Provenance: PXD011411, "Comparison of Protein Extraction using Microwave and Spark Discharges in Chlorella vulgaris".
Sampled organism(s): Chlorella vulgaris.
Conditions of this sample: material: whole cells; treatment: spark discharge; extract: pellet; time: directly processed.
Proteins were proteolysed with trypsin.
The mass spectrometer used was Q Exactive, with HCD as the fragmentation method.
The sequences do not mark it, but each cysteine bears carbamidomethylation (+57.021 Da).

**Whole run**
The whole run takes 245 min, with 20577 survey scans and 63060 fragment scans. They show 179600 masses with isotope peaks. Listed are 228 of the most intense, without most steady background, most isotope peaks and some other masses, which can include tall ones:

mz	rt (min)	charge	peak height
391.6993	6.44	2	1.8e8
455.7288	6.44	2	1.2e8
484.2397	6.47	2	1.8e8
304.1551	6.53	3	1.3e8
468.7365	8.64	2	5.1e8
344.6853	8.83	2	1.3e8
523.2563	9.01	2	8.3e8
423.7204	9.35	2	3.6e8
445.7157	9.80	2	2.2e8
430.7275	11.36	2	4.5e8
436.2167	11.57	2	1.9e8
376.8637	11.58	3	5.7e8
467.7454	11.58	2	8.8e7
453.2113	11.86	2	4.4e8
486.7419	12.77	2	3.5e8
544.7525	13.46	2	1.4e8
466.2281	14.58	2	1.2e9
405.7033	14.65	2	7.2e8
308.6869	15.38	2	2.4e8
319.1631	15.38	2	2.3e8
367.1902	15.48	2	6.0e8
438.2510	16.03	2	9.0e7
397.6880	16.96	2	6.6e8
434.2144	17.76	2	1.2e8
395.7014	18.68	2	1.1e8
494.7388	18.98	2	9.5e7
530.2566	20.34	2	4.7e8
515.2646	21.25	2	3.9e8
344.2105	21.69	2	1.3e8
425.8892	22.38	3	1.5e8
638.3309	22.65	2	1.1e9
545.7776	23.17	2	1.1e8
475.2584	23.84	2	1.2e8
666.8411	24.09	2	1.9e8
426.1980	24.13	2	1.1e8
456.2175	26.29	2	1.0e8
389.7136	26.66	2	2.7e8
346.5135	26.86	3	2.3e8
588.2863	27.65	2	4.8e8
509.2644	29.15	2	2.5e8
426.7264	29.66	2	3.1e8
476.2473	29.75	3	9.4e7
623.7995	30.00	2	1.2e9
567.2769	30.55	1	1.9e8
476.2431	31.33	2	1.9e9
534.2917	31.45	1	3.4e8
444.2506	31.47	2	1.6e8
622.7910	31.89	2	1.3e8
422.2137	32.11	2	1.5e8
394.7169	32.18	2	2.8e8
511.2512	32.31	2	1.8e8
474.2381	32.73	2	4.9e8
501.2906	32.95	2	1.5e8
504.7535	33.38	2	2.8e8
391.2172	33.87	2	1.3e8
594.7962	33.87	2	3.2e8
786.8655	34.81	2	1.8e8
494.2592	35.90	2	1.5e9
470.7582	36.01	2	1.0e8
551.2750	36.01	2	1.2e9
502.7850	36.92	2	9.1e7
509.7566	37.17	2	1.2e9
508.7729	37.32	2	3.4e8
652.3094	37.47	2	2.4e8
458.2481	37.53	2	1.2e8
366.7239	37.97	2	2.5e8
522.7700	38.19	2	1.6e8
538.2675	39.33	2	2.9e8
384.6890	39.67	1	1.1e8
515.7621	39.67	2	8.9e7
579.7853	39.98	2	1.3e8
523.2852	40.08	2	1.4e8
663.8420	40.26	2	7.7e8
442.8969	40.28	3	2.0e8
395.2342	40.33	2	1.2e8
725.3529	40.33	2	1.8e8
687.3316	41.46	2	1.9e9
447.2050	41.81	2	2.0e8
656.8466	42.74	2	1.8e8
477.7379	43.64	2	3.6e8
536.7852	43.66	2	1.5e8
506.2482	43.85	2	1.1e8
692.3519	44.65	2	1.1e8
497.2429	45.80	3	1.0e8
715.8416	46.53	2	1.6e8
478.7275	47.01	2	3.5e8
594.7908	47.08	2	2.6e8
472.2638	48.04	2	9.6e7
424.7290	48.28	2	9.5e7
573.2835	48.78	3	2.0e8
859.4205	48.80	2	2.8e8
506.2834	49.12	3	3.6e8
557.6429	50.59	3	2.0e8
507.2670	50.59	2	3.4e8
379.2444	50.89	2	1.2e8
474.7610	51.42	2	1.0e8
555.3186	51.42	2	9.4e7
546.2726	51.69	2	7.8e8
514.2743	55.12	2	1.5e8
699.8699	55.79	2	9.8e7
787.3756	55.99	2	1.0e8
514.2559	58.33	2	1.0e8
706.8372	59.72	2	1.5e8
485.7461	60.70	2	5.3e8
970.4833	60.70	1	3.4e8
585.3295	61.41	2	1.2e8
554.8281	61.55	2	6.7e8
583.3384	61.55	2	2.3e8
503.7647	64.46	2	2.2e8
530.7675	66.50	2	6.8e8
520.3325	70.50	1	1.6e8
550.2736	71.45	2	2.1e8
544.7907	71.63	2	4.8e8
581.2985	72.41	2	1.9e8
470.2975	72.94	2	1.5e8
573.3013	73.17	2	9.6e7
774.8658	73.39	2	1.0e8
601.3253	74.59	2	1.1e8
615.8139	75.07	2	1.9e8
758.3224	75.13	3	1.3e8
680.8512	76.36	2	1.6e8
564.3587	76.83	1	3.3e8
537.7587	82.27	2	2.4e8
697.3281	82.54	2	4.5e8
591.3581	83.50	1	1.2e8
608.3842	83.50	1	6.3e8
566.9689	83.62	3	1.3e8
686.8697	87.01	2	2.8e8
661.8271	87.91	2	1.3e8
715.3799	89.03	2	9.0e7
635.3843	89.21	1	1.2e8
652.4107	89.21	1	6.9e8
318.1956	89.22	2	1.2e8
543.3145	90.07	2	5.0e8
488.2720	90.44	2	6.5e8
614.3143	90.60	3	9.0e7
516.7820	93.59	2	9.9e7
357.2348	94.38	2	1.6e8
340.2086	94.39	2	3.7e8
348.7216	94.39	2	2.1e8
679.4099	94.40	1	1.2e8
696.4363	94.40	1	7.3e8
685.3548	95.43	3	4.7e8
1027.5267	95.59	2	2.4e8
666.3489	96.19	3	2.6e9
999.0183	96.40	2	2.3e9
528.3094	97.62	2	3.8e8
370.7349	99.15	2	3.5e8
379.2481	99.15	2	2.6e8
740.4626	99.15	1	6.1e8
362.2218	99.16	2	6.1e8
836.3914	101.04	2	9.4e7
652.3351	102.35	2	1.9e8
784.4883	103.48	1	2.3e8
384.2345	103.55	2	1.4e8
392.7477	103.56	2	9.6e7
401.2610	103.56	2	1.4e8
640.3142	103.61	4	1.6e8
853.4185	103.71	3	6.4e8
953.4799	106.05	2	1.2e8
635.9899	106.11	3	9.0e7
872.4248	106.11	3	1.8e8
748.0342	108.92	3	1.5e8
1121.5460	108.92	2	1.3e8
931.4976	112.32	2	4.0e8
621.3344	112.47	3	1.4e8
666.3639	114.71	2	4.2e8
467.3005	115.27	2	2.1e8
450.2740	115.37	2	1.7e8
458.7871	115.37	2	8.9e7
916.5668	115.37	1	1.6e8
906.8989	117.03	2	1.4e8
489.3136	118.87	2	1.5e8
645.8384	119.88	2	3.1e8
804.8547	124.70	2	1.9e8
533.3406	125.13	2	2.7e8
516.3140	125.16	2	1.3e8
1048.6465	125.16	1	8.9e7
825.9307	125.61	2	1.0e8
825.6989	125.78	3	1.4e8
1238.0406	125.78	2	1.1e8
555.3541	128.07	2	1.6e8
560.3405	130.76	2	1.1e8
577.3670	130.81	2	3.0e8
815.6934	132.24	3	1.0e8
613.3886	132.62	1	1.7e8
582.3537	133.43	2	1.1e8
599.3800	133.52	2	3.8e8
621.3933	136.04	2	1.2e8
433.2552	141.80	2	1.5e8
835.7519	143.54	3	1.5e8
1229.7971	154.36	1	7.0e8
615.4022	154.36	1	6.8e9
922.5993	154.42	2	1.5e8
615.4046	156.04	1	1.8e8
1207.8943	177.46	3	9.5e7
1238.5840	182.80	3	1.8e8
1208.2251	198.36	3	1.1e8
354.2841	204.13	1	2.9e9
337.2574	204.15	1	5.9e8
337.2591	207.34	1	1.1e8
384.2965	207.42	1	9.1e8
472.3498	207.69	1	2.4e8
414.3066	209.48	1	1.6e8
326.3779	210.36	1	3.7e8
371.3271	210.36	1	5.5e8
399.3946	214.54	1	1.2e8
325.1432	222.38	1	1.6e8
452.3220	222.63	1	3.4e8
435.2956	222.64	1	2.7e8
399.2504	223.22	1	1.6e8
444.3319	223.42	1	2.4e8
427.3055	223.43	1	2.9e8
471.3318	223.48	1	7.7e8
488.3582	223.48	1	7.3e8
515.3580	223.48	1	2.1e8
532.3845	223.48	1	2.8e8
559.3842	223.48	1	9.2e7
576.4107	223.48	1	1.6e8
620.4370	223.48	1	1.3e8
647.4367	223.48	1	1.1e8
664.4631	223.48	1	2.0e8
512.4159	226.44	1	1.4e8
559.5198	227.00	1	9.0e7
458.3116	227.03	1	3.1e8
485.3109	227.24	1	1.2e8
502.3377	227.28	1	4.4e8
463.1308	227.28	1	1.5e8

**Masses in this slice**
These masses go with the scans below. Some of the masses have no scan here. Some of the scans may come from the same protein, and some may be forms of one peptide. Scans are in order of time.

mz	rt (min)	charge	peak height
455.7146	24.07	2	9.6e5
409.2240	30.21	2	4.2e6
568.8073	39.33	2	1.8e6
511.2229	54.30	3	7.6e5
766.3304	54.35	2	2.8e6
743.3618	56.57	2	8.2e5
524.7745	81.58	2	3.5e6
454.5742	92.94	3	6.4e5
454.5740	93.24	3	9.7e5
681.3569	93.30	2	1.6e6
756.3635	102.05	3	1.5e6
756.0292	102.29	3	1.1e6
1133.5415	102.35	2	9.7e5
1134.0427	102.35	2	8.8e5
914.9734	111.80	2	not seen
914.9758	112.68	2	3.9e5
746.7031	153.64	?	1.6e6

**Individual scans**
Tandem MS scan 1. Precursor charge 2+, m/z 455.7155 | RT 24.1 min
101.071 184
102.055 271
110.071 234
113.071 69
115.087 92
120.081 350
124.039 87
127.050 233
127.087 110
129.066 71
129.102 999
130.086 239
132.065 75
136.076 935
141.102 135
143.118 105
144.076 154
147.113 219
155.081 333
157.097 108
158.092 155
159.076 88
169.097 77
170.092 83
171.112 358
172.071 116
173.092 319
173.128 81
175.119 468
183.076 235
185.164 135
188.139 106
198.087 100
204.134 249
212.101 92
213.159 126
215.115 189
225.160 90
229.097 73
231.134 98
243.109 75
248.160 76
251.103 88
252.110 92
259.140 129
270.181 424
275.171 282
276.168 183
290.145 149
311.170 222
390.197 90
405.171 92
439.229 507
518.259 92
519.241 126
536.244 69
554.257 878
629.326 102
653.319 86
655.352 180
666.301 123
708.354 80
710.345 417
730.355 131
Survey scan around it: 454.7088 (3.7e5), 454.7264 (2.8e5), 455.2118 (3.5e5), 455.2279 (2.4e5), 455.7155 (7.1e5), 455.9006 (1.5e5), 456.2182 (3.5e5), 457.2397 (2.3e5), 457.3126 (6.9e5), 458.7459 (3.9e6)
Labelled peaks: y1 +R = 175.119; y2 +T = 276.168; y3 +Y = 439.229; y4 +D = 554.257; y5 +V = 653.319; y6 +G = 710.345; y1-NH3 = 158.092; y2-NH3 = 259.140; y4-H2O = 536.244; b2-H2O = 183.076; a1 = 102.055; a2 = 173.092; Y immonium = 136.076
Top candidate: EAGVDYTR 0.99
Protein: VOC domain-containing protein (D9Q98_009399, A0A9D4TPM1)

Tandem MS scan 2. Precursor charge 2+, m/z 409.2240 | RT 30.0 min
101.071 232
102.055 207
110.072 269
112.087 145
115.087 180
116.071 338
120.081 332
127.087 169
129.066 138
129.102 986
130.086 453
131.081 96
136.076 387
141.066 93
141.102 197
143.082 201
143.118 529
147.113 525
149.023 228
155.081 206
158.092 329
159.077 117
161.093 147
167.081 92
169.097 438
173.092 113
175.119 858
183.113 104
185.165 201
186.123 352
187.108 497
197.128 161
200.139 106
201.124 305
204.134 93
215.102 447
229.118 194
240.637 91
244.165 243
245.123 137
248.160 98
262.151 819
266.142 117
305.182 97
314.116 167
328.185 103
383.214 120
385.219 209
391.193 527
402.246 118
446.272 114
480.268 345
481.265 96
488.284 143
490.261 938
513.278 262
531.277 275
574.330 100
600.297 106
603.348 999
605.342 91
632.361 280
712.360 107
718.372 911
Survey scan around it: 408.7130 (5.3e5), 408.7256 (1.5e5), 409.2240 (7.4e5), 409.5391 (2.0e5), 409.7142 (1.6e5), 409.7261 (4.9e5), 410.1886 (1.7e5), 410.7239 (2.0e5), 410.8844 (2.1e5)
Labelled peaks: y1 +R = 175.119; y2 +S = 262.151; y3 +E = 391.193; y4 +V = 490.261; y5 +I = 603.348; y6 +D = 718.372; b2 +VD = 215.102; b3 +I = 328.185; y1-NH3 = 158.092; y2-NH3 = 245.123; a2 = 187.108; E immonium = 102.055; R-NH3 immonium = 112.087
Top candidate: VDIVESR 0.99
Protein: argininosuccinate synthase (D9Q98_007707, A0A9D4YTS3)

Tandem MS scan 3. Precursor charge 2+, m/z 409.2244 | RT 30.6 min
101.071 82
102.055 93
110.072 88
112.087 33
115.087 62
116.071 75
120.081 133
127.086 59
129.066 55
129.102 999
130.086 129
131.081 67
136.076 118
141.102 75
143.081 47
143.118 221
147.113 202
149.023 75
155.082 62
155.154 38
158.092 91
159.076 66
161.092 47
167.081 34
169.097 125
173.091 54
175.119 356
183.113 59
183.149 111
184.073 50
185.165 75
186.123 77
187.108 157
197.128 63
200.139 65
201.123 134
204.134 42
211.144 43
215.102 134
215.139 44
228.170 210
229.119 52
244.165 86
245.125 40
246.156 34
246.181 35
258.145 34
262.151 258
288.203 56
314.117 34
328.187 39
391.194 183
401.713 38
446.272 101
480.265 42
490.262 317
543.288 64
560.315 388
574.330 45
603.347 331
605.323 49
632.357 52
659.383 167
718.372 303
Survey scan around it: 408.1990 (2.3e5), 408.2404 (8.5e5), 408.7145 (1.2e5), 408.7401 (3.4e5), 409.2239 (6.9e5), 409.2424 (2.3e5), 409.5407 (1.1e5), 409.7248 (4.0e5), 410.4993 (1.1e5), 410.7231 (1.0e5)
Same precursor as scan 2. Recurring here: that scan's b2, b3, y1, y2, y3, y4, y5 and y6.
Labelled peaks: y1 +R = 175.119; y2 +S = 262.151; y3 +E = 391.194; y4 +V = 490.262; y5 +I = 603.347; y6 +D = 718.372; b2 +VD = 215.102; b3 +I = 328.187; y1-NH3 = 158.092; y2-NH3 = 245.125; a2 = 187.108; E immonium = 102.055; R-NH3 immonium = 112.087
Top candidate: VDIVESR 0.99
Protein: argininosuccinate synthase (D9Q98_007707, A0A9D4YTS3)

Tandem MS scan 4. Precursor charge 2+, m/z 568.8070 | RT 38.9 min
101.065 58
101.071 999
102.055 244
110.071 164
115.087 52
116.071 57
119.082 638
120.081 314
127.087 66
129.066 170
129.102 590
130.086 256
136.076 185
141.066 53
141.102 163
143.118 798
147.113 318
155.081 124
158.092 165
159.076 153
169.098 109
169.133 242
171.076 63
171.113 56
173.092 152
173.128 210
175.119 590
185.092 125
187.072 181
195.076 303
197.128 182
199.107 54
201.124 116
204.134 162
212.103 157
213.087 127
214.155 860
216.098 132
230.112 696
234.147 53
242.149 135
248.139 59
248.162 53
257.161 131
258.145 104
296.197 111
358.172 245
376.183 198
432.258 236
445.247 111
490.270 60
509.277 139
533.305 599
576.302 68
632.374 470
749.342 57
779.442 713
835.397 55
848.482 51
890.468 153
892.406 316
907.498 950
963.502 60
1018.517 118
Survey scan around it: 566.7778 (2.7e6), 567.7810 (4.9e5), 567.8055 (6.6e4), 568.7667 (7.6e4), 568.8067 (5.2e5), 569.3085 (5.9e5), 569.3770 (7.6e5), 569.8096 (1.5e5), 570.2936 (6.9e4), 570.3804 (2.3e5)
Labelled peaks: y1 +R = 175.119; y4 +GTV = 432.258; y5 +T = 533.305; y6 +V = 632.374; y7 +F = 779.442; y8 +Q = 907.498; b2 +TQ = 230.112; b3 +Q = 358.172; y1-NH3 = 158.092; y2-NH3 = 257.161; y8-NH3 = 890.468; y8-H2O^2+ = 445.247; y9-H2O^2+ = 509.277; b2-H2O = 212.103; b2-NH3 = 213.087; internal-VTG = 258.145; Q immonium = 101.071; F immonium = 120.081
Top candidate: TQQFVTGTVR 0.99
Protein: argininosuccinate synthase (D9Q98_007707, A0A9D4YTS3)

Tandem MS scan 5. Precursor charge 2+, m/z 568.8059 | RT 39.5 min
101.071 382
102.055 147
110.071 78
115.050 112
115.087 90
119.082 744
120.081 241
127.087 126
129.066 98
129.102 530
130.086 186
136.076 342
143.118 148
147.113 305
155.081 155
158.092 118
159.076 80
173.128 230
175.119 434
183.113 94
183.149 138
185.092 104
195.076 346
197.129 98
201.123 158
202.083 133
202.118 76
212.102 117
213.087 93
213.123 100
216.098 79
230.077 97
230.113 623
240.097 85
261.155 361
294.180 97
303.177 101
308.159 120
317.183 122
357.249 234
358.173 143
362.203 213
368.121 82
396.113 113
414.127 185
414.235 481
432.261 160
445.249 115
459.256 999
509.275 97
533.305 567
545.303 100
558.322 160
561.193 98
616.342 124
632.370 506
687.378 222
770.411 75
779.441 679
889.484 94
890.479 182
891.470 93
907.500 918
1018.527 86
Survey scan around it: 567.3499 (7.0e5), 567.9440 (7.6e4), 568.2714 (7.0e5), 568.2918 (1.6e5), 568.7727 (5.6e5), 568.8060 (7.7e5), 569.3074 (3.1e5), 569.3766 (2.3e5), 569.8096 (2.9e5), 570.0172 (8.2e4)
The same precursor as scan 4. Recurring here: scan 4's b2, b3, y1, y4, y5, y6, y7 and y8.
Labelled peaks: y1 +R = 175.119; y4 +GTV = 432.261; y5 +T = 533.305; y6 +V = 632.370; y7 +F = 779.441; y8 +Q = 907.500; b2 +TQ = 230.113; b3 +Q = 358.173; y1-NH3 = 158.092; y8-H2O = 889.484; y8-NH3 = 890.479; y8-H2O^2+ = 445.249; y9-NH3 = 1018.527; y9-H2O^2+ = 509.275; b2-H2O = 212.102; b2-NH3 = 213.087; a2 = 202.118; Q immonium = 101.071; F immonium = 120.081
Top candidate: TQQFVTGTVR 0.99
Protein: argininosuccinate synthase (D9Q98_007707, A0A9D4YTS3)

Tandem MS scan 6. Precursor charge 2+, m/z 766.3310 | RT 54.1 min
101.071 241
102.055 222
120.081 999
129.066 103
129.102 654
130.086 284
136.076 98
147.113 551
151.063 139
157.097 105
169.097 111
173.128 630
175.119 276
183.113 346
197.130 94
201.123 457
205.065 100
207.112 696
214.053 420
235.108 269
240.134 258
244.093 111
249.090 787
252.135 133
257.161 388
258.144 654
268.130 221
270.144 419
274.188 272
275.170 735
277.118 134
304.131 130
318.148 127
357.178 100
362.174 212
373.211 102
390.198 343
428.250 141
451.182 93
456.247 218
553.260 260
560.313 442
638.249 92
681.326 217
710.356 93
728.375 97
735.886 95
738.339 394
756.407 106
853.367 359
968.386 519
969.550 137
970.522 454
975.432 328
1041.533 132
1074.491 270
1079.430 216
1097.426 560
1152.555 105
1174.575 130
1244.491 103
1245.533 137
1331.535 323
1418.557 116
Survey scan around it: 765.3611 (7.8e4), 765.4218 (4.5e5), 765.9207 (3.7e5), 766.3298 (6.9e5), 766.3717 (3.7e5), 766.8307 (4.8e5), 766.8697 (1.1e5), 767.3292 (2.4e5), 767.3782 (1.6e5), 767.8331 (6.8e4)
Labelled peaks: y1 +K = 147.113; y2 +Q = 275.170; y3 +D = 390.198; y4 +Y = 553.260; y6 +GA = 681.326; y7 +G = 738.339; y8 +D = 853.367; y9 +D = 968.386; y10 +E = 1097.426; y11 +F = 1244.491; y12 +S = 1331.535; y13 +S = 1418.557; b2 +IS = 201.123; y1-H2O = 129.102; y1-NH3 = 130.086; y2-H2O = 257.161; y2-NH3 = 258.144; y10-H2O = 1079.430; b2-H2O = 183.113; b3-H2O = 270.144; a2 = 173.128; internal-GA = 129.066; internal-SF-CO = 207.112; internal-SF = 235.108; internal-DQ = 244.093; internal-FE = 277.118; internal-SSFE = 451.182; Q immonium = 101.071; E immonium = 102.055; F immonium = 120.081; Y immonium = 136.076
Top candidate: ISSFEDDGGAYDQK 0.99
Protein: argininosuccinate synthase (D9Q98_007707, A0A9D4YTS3)

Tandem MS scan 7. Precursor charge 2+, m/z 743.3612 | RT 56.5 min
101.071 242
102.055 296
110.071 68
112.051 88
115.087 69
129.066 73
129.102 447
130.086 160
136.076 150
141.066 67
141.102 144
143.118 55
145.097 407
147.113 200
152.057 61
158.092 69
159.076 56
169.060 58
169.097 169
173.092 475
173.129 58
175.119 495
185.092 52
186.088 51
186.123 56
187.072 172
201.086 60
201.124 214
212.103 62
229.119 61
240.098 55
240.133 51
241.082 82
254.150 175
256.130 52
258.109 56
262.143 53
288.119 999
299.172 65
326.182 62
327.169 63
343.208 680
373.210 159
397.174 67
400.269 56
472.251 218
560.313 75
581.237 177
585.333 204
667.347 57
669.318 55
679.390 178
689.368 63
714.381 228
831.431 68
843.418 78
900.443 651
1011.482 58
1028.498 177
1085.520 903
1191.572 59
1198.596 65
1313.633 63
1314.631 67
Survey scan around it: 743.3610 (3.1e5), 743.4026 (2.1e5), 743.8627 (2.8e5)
Labelled peaks: y1 +R = 175.119; y3 +PA = 343.208; y4 +E = 472.251; y5 +L = 585.333; y6 +E = 714.381; y7 +E = 843.418; y8 +G = 900.443; y9 +Q = 1028.498; y10 +G = 1085.520; y11 +L = 1198.596; y12 +D = 1313.633; b2 +TA = 173.092; b3 +D = 288.119; y1-NH3 = 158.092; y3-NH3 = 326.182; y9-NH3 = 1011.482; a2 = 145.097; internal-PA-CO = 141.102; internal-AD-CO = 159.076; internal-PA = 169.097; internal-GQ = 186.088; internal-AD = 187.072; internal-DL-CO = 201.124; internal-DL = 229.119; internal-LGQ = 299.172; Q immonium = 101.071; E immonium = 102.055; y12 isotope = 1314.631
Top candidate: TADLGQGEELEPAR 0.99
Protein: argininosuccinate synthase (D9Q98_007707, A0A9D4YTS3)

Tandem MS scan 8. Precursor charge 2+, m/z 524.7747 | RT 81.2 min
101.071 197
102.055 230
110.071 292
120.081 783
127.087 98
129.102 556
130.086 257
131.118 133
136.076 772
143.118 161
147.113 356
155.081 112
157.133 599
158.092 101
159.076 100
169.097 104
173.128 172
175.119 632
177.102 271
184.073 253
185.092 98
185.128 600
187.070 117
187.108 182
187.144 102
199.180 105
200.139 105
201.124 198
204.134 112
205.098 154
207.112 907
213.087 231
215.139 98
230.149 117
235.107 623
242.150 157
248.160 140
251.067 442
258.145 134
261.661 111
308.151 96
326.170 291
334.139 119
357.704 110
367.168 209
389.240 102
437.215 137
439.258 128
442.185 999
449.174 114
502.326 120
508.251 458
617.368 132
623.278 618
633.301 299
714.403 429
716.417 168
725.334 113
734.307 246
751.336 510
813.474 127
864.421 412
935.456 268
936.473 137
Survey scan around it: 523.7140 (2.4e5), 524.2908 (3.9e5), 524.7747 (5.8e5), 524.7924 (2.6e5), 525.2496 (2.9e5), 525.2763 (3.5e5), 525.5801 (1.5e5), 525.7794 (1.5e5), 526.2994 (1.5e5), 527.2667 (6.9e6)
Labelled peaks: y1 +R = 175.119; y3 +FD = 437.215; y4 +A = 508.251; y5 +D = 623.278; y6 +Q = 751.336; y7 +L = 864.421; y8 +A = 935.456; b2 +LA = 185.128; y1-NH3 = 158.092; y6-NH3 = 734.307; y6-H2O^2+ = 367.168; a2 = 157.133; internal-DAF = 334.139; Q immonium = 101.071; F immonium = 120.081
Top candidate: LALQDAFDR 0.99
Protein: argininosuccinate synthase (D9Q98_007707, A0A9D4YTS3)

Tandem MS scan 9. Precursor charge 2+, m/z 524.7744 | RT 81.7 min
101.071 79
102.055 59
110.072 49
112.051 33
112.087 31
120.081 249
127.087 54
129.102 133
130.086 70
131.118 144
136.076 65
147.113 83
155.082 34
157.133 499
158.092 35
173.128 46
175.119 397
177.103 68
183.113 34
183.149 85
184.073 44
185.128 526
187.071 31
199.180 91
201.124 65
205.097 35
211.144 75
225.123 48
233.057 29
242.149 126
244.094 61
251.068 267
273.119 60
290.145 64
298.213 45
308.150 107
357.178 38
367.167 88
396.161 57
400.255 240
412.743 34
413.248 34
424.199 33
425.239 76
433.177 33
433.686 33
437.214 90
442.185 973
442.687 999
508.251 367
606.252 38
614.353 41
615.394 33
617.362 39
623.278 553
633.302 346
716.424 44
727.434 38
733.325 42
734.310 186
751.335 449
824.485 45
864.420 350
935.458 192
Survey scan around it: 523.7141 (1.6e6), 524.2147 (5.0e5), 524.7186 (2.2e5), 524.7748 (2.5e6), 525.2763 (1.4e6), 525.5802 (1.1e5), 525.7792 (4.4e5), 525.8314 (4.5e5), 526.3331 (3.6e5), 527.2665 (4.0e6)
The same precursor as scan 8. Shared peaks include scan 8's b2, y1, y3, y4, y5, y6, y7 and y8.
Labelled peaks: y1 +R = 175.119; y2 +D = 290.145; y3 +F = 437.214; y4 +A = 508.251; y5 +D = 623.278; y6 +Q = 751.335; y7 +L = 864.420; y8 +A = 935.458; b2 +LA = 185.128; b3 +L = 298.213; y1-NH3 = 158.092; y2-NH3 = 273.119; y5-NH3 = 606.252; y6-H2O = 733.325; y6-NH3 = 734.310; y6-H2O^2+ = 367.167; y7-NH3^2+ = 424.199; a2 = 157.133; internal-DA = 187.071; internal-LQ = 242.149; internal-QD = 244.094; internal-LQD = 357.178; Q immonium = 101.071; R-NH3 immonium = 112.087; F immonium = 120.081
Top candidate: LALQDAFDR 0.99
Protein: argininosuccinate synthase (D9Q98_007707, A0A9D4YTS3)

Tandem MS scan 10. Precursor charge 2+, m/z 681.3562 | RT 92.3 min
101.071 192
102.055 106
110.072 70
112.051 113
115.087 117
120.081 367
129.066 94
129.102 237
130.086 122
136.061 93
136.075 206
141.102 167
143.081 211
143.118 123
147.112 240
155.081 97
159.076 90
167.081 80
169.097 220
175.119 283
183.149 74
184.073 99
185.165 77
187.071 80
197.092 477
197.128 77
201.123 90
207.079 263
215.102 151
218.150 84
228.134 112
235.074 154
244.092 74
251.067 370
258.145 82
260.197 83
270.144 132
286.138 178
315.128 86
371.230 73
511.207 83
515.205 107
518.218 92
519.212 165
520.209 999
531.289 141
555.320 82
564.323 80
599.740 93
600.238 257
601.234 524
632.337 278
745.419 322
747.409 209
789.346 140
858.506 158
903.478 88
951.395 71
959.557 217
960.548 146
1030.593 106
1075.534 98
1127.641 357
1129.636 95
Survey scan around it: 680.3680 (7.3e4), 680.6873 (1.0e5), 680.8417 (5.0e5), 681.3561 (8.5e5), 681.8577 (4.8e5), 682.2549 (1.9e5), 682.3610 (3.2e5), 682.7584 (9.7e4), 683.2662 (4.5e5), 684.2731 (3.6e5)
Labelled peaks: y1 +R = 175.119; y4 +ELN = 531.289; y5 +T = 632.337; y6 +L = 745.419; y7 +L = 858.506; y8 +T = 959.557; y9 +A = 1030.593; y10 +P = 1127.641; y10^2+ = 564.323; b2 +M(ox)S = 235.074; y10-H2O^2+ = 555.320; a2 = 207.079; internal-PAT = 270.144; E immonium = 102.055
Top candidate: M(ox)SPATLLTELNR 0.99
Protein: argininosuccinate synthase (D9Q98_007707, A0A9D4YTS3)

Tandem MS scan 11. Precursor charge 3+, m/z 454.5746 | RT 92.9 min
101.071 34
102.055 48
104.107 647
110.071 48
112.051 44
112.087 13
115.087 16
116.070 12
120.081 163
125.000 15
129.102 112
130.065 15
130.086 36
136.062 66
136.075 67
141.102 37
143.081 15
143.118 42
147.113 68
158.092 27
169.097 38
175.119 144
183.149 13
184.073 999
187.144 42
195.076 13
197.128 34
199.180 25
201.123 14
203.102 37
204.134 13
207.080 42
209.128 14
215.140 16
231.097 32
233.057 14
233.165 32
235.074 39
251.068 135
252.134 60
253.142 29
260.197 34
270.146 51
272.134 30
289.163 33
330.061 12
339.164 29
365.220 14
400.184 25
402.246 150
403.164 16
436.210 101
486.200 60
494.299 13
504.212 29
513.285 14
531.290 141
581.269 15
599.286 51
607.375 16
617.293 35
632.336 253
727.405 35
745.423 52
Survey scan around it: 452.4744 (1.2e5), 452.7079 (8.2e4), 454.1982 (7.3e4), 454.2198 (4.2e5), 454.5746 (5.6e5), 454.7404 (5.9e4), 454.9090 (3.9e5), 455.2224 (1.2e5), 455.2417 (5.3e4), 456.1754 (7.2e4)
The same neutral mass as scan 10, in a different charge state. Shared peaks include that scan's b2, y1, y4, y5 and y6.
Labelled peaks: y1 +R = 175.119; y2 +N = 289.163; y3 +L = 402.246; y4 +E = 531.290; y5 +T = 632.336; y6 +L = 745.423; b2 +M(ox)S = 235.074; b4 +PA = 403.164; b5 +T = 504.212; b6 +L = 617.293; y1-NH3 = 158.092; y2-NH3 = 272.134; y6-H2O = 727.405; b4-CH4SO = 339.164; b5-H2O = 486.200; b6-H2O = 599.286; a2 = 207.080; internal-PAT-H2O = 252.134; internal-PAT = 270.146; E immonium = 102.055; R-NH3 immonium = 112.087
Top candidate: M(ox)SPATLLTELNR 0.99
Protein: argininosuccinate synthase (D9Q98_007707, A0A9D4YTS3)

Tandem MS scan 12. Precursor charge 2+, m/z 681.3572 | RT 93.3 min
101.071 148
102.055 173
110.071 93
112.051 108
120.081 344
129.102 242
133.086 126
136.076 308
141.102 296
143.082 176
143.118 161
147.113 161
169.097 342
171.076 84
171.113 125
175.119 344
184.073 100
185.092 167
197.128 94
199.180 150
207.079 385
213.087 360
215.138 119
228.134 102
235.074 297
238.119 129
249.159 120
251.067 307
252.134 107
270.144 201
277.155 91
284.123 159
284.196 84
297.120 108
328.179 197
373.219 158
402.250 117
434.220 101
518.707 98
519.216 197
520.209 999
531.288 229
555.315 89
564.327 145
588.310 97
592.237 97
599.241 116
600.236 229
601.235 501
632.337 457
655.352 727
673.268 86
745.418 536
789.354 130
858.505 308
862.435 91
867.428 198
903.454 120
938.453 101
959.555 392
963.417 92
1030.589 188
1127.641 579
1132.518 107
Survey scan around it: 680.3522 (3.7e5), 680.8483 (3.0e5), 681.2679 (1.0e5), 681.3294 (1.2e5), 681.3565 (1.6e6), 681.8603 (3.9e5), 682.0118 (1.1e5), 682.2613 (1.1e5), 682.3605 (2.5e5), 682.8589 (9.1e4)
Same precursor as scan 10. The peaks in common include that scan's y4, y5, y6, y7, y8, y9, y10 and y10^2+.
Labelled peaks: y1 +R = 175.119; y3 +LN = 402.250; y4 +E = 531.288; y5 +T = 632.337; y6 +L = 745.418; y6^2+ = 373.219; y7 +L = 858.505; y8 +T = 959.555; y9 +A = 1030.589; y10 +P = 1127.641; y10^2+ = 564.327; b2 +M(ox)S = 235.074; y10-H2O^2+ = 555.315; b2-CH4SO = 171.076; a2 = 207.079; internal-PAT-H2O = 252.134; internal-PAT = 270.144; E immonium = 102.055
Top candidate: M(ox)SPATLLTELNR 0.99
Protein: argininosuccinate synthase (D9Q98_007707, A0A9D4YTS3)

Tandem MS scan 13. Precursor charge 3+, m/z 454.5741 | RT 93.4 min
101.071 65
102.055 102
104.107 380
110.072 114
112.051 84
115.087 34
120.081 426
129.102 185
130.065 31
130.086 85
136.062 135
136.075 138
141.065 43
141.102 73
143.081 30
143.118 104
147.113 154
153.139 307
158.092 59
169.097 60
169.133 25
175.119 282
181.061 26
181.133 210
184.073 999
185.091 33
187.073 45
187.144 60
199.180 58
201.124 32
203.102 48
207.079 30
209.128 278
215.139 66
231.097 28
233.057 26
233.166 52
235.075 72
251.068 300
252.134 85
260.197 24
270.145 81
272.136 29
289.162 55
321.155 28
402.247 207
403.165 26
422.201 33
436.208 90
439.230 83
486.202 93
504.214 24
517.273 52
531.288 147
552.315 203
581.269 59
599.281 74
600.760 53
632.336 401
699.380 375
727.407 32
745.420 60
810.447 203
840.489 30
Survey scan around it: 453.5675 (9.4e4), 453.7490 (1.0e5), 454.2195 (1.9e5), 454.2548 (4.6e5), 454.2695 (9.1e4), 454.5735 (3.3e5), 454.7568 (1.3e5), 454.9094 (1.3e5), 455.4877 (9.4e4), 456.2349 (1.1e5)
Same neutral mass as scan 12, in a different charge state and at about the same time. Shared peaks include scan 12's b2, y1, y3, y4, y5 and y6.
Labelled peaks: y1 +R = 175.119; y2 +N = 289.162; y3 +L = 402.247; y4 +E = 531.288; y5 +T = 632.336; y6 +L = 745.420; b2 +M(ox)S = 235.075; b4 +PA = 403.165; b5 +T = 504.214; y1-NH3 = 158.092; y2-NH3 = 272.136; y6-H2O = 727.407; y7-H2O = 840.489; b5-H2O = 486.202; b6-H2O = 599.281; a2 = 207.079; internal-PAT-H2O = 252.134; internal-PAT = 270.145; E immonium = 102.055
Top candidate: M(ox)SPATLLTELNR 0.99
Protein: argininosuccinate synthase (D9Q98_007707, A0A9D4YTS3)

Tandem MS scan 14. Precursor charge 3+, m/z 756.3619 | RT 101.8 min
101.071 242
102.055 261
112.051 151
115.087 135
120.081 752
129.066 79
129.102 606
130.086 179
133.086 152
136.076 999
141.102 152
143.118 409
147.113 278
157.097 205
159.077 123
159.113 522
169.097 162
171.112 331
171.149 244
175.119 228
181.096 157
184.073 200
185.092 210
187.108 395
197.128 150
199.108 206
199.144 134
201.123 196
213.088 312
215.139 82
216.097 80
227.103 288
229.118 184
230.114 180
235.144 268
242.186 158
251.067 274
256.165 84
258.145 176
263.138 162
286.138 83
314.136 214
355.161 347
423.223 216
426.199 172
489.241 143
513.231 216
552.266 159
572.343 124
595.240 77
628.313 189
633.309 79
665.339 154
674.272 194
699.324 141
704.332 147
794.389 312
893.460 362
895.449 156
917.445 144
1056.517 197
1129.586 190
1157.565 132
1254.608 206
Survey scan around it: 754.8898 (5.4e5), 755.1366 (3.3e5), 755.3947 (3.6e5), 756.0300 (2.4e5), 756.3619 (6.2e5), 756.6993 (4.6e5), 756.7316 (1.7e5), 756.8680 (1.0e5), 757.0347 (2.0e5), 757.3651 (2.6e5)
Labelled peaks: y1 +K = 147.113; y3 +FE = 423.223; y4 +E = 552.266; y5 +I = 665.339; y6 +E = 794.389; y7 +V = 893.460; y8 +Y = 1056.517; y9 +T = 1157.565; y10 +P = 1254.608; b2 +SV = 187.108; b7 = 699.324; y1-H2O = 129.102; y1-NH3 = 130.086; y2-H2O = 258.145; b2-H2O = 169.097; a2 = 159.113; internal-SPE = 314.136; internal-PEQ = 355.161; internal-PEQA = 426.199; Q immonium = 101.071; E immonium = 102.055; F immonium = 120.081; Y immonium = 136.076
Top candidate: SVSPEQAPDTPTYVEIEFEK at M+1 0.99
Protein: argininosuccinate synthase (D9Q98_007707, A0A9D4YTS3)

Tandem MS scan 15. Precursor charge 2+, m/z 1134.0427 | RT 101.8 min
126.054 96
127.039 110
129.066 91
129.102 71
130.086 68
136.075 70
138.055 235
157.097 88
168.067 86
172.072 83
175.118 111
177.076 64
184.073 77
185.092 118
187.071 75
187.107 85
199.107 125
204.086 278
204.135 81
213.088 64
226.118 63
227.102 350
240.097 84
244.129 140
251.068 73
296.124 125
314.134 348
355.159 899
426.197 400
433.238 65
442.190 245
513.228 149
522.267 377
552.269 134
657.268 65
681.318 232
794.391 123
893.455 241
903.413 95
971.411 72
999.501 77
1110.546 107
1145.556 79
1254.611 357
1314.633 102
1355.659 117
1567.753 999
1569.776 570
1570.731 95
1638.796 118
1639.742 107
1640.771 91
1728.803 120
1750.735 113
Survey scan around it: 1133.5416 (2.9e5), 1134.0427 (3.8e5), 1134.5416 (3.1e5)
Labelled peaks: y4 = 552.269; y6 +EI = 794.391; y7 +V = 893.455; y10 +PTY = 1254.611; y11 +T = 1355.659; y13 +PD = 1567.753; y14 +A = 1638.796; b2 +SV = 187.107; y1-H2O = 129.102; y1-NH3 = 130.086; b7-H2O = 681.318; internal-SPE-H2O = 296.124; internal-SPE = 314.134; internal-PEQ = 355.159; internal-PEQA = 426.197; internal-SPEQ = 442.190; Y immonium = 136.075
Top candidate: SVSPEQAPDTPTYVEIEFEK at M+1 0.90
Protein: argininosuccinate synthase (D9Q98_007707, A0A9D4YTS3)

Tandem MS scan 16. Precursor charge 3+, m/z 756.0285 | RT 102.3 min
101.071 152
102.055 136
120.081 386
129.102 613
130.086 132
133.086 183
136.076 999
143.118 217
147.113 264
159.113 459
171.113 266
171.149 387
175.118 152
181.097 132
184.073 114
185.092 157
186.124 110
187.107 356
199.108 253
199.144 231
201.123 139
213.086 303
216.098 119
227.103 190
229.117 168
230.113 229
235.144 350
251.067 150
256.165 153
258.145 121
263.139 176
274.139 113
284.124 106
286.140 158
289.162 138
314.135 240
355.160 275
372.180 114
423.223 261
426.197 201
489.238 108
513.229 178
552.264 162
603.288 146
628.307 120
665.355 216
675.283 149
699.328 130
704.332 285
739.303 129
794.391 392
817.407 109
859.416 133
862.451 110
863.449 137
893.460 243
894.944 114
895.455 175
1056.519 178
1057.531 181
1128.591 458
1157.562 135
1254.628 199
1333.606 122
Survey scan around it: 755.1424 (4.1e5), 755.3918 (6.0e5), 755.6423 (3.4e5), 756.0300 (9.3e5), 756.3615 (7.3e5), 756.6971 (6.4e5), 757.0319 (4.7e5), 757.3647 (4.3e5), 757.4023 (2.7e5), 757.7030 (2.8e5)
Labelled peaks: y1 +K = 147.113; y3 +FE = 423.223; y4 +E = 552.264; y5 +I = 665.355; y6 +E = 794.391; y7 +V = 893.460; y8 +Y = 1056.519; y9 +T = 1157.562; y10 +P = 1254.628; b2 +SV = 187.107; b3 +S = 274.139; b7 = 699.328; y1-H2O = 129.102; y1-NH3 = 130.086; y2-H2O = 258.145; a2 = 159.113; internal-APD = 284.124; internal-SPE = 314.135; internal-PEQ = 355.160; internal-PEQA = 426.197; Q immonium = 101.071; E immonium = 102.055; F immonium = 120.081; Y immonium = 136.076; y8 isotope = 1057.531
Top candidate: SVSPEQAPDTPTYVEIEFEK 0.99
Protein: argininosuccinate synthase (D9Q98_007707, A0A9D4YTS3)

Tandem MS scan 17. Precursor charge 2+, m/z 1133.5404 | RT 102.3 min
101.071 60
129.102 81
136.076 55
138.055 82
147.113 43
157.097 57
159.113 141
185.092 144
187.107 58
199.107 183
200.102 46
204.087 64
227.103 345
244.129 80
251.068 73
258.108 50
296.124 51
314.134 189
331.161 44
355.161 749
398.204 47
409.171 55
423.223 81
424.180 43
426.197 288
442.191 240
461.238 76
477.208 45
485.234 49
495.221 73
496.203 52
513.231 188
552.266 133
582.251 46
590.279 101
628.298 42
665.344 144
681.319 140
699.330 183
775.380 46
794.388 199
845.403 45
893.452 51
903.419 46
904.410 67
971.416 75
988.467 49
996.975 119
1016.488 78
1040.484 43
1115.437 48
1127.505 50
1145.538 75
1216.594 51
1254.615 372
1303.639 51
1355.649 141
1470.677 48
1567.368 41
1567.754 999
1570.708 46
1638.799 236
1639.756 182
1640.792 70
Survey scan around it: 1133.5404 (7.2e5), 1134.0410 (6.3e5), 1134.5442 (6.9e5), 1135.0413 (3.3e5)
The same neutral mass as scan 16, at another charge and at about the same time. Shared peaks include scan 16's b7, y1, y3, y4, y5, y6, y7 and y10.
Labelled peaks: y1 +K = 147.113; y3 +FE = 423.223; y4 +E = 552.266; y5 +I = 665.344; y6 +E = 794.388; y7 +V = 893.452; y10 +PTY = 1254.615; y11 +T = 1355.649; y12 +D = 1470.677; y13 +P = 1567.754; y14 +A = 1638.799; y17^2+ +PEQ = 996.975; y18^2+ +S = 1040.484; b2 +SV = 187.107; b6 = 628.298; b7 +A = 699.330; y1-H2O = 129.102; y13-H2O^2+ = 775.380; y17-NH3^2+ = 988.467; b7-H2O = 681.319; a2 = 159.113; internal-SP-CO = 157.097; internal-SP = 185.092; internal-TP = 199.107; internal-QA = 200.102; internal-PE = 227.103; internal-EQ = 258.108; internal-SPE-H2O = 296.124; internal-SPE = 314.134; internal-PEQ = 355.161; internal-PEQA = 426.197; internal-SPEQ = 442.191; internal-PTYV = 461.238; internal-PTYVE = 590.279; Q immonium = 101.071; Y immonium = 136.076
Top candidate: SVSPEQAPDTPTYVEIEFEK 0.99
Protein: argininosuccinate synthase (D9Q98_007707, A0A9D4YTS3)

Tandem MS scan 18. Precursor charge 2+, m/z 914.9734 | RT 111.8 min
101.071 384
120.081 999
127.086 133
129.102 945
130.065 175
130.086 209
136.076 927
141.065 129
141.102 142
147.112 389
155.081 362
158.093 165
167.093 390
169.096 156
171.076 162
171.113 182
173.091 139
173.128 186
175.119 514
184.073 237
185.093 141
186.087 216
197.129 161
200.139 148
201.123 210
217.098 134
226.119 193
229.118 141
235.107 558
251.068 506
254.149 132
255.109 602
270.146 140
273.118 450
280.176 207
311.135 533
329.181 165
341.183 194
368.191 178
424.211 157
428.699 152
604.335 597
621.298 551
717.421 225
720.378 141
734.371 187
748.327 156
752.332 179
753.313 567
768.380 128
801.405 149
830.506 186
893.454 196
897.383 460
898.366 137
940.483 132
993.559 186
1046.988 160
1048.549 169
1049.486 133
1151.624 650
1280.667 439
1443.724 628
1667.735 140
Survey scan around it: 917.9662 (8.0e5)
Labelled peaks: y1 +R = 175.119; y6 = 604.335; y7 +L = 717.421; y8 +L = 830.506; y9 +Y = 993.559; y11 +GT = 1151.624; y12 +E = 1280.667; y13 +Y = 1443.724; b2 +AN = 186.087; b3 +S = 273.118; b3-H2O = 255.109; b4-H2O = 368.191; a2 = 158.093; Y immonium = 136.076
Top candidate: ANSLYEGTYLLGTSIAR 0.99
Protein: argininosuccinate synthase (D9Q98_007707, A0A9D4YTS3)

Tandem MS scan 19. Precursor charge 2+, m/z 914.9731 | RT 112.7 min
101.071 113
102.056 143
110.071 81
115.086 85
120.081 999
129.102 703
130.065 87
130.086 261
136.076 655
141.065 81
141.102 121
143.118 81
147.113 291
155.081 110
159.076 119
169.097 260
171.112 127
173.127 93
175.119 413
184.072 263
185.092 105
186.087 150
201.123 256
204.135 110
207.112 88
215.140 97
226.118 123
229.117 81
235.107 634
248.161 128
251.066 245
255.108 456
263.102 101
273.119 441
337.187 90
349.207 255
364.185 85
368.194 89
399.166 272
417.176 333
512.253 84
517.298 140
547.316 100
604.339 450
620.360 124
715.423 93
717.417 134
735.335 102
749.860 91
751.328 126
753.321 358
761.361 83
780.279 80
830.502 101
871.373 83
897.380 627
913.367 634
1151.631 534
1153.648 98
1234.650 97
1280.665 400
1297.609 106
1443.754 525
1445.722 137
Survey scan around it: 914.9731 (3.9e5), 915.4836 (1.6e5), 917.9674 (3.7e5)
Same precursor as scan 18. The peaks in common include that scan's b3, y1, y6, y7, y8, y11, y12 and y13.
Labelled peaks: y1 +R = 175.119; y5 = 547.316; y6 +G = 604.339; y7 +L = 717.417; y8 +L = 830.502; y11 +GTY = 1151.631; y12 +E = 1280.665; y13 +Y = 1443.754; b2 +AN = 186.087; b3 +S = 273.119; b7 = 735.335; b3-H2O = 255.108; b4-H2O = 368.194; internal-SLY = 364.185; E immonium = 102.056; Y immonium = 136.076
Top candidate: ANSLYEGTYLLGTSIAR 0.99
Protein: argininosuccinate synthase (D9Q98_007707, A0A9D4YTS3)

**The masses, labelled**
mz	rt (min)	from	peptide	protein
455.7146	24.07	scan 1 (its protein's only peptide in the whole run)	EAGVDYTR	VOC domain-containing protein (A0A9D4TPM1) (rests on one peptide)
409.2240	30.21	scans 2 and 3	VDIVESR	argininosuccinate synthase (A0A9D4YTS3)
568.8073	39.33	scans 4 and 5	TQQFVTGTVR	argininosuccinate synthase (A0A9D4YTS3)
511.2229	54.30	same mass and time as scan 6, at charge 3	ISSFEDDGGAYDQK	argininosuccinate synthase (A0A9D4YTS3)
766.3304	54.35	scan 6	ISSFEDDGGAYDQK	argininosuccinate synthase (A0A9D4YTS3)
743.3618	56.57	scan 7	TADLGQGEELEPAR	argininosuccinate synthase (A0A9D4YTS3)
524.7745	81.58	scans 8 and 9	LALQDAFDR	argininosuccinate synthase (A0A9D4YTS3)
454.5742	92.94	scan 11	M(ox)SPATLLTELNR	argininosuccinate synthase (A0A9D4YTS3)
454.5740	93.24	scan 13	M(ox)SPATLLTELNR	argininosuccinate synthase (A0A9D4YTS3)
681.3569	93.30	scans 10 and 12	M(ox)SPATLLTELNR	argininosuccinate synthase (A0A9D4YTS3)
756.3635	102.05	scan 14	SVSPEQAPDTPTYVEIEFEK at M+1	argininosuccinate synthase (A0A9D4YTS3)
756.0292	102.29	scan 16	SVSPEQAPDTPTYVEIEFEK	argininosuccinate synthase (A0A9D4YTS3)
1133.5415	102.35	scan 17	SVSPEQAPDTPTYVEIEFEK	argininosuccinate synthase (A0A9D4YTS3)
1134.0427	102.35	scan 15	SVSPEQAPDTPTYVEIEFEK at M+1	argininosuccinate synthase (A0A9D4YTS3)
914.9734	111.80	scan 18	ANSLYEGTYLLGTSIAR	argininosuccinate synthase (A0A9D4YTS3)
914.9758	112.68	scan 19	ANSLYEGTYLLGTSIAR	argininosuccinate synthase (A0A9D4YTS3)
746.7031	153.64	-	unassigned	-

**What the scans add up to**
- Scans 2, 3, 4, 5, 6, 7, 8, 9, 10, 11, 12, 13, 14, 15, 16, 17, 18 and 19: 8 peptides of argininosuccinate synthase (D9Q98_007707, A0A9D4YTS3). These scans cover residues 76-89, 120-136, 249-268, 279-290, 300-306, 366-384 and 408-421 of its 450 residues.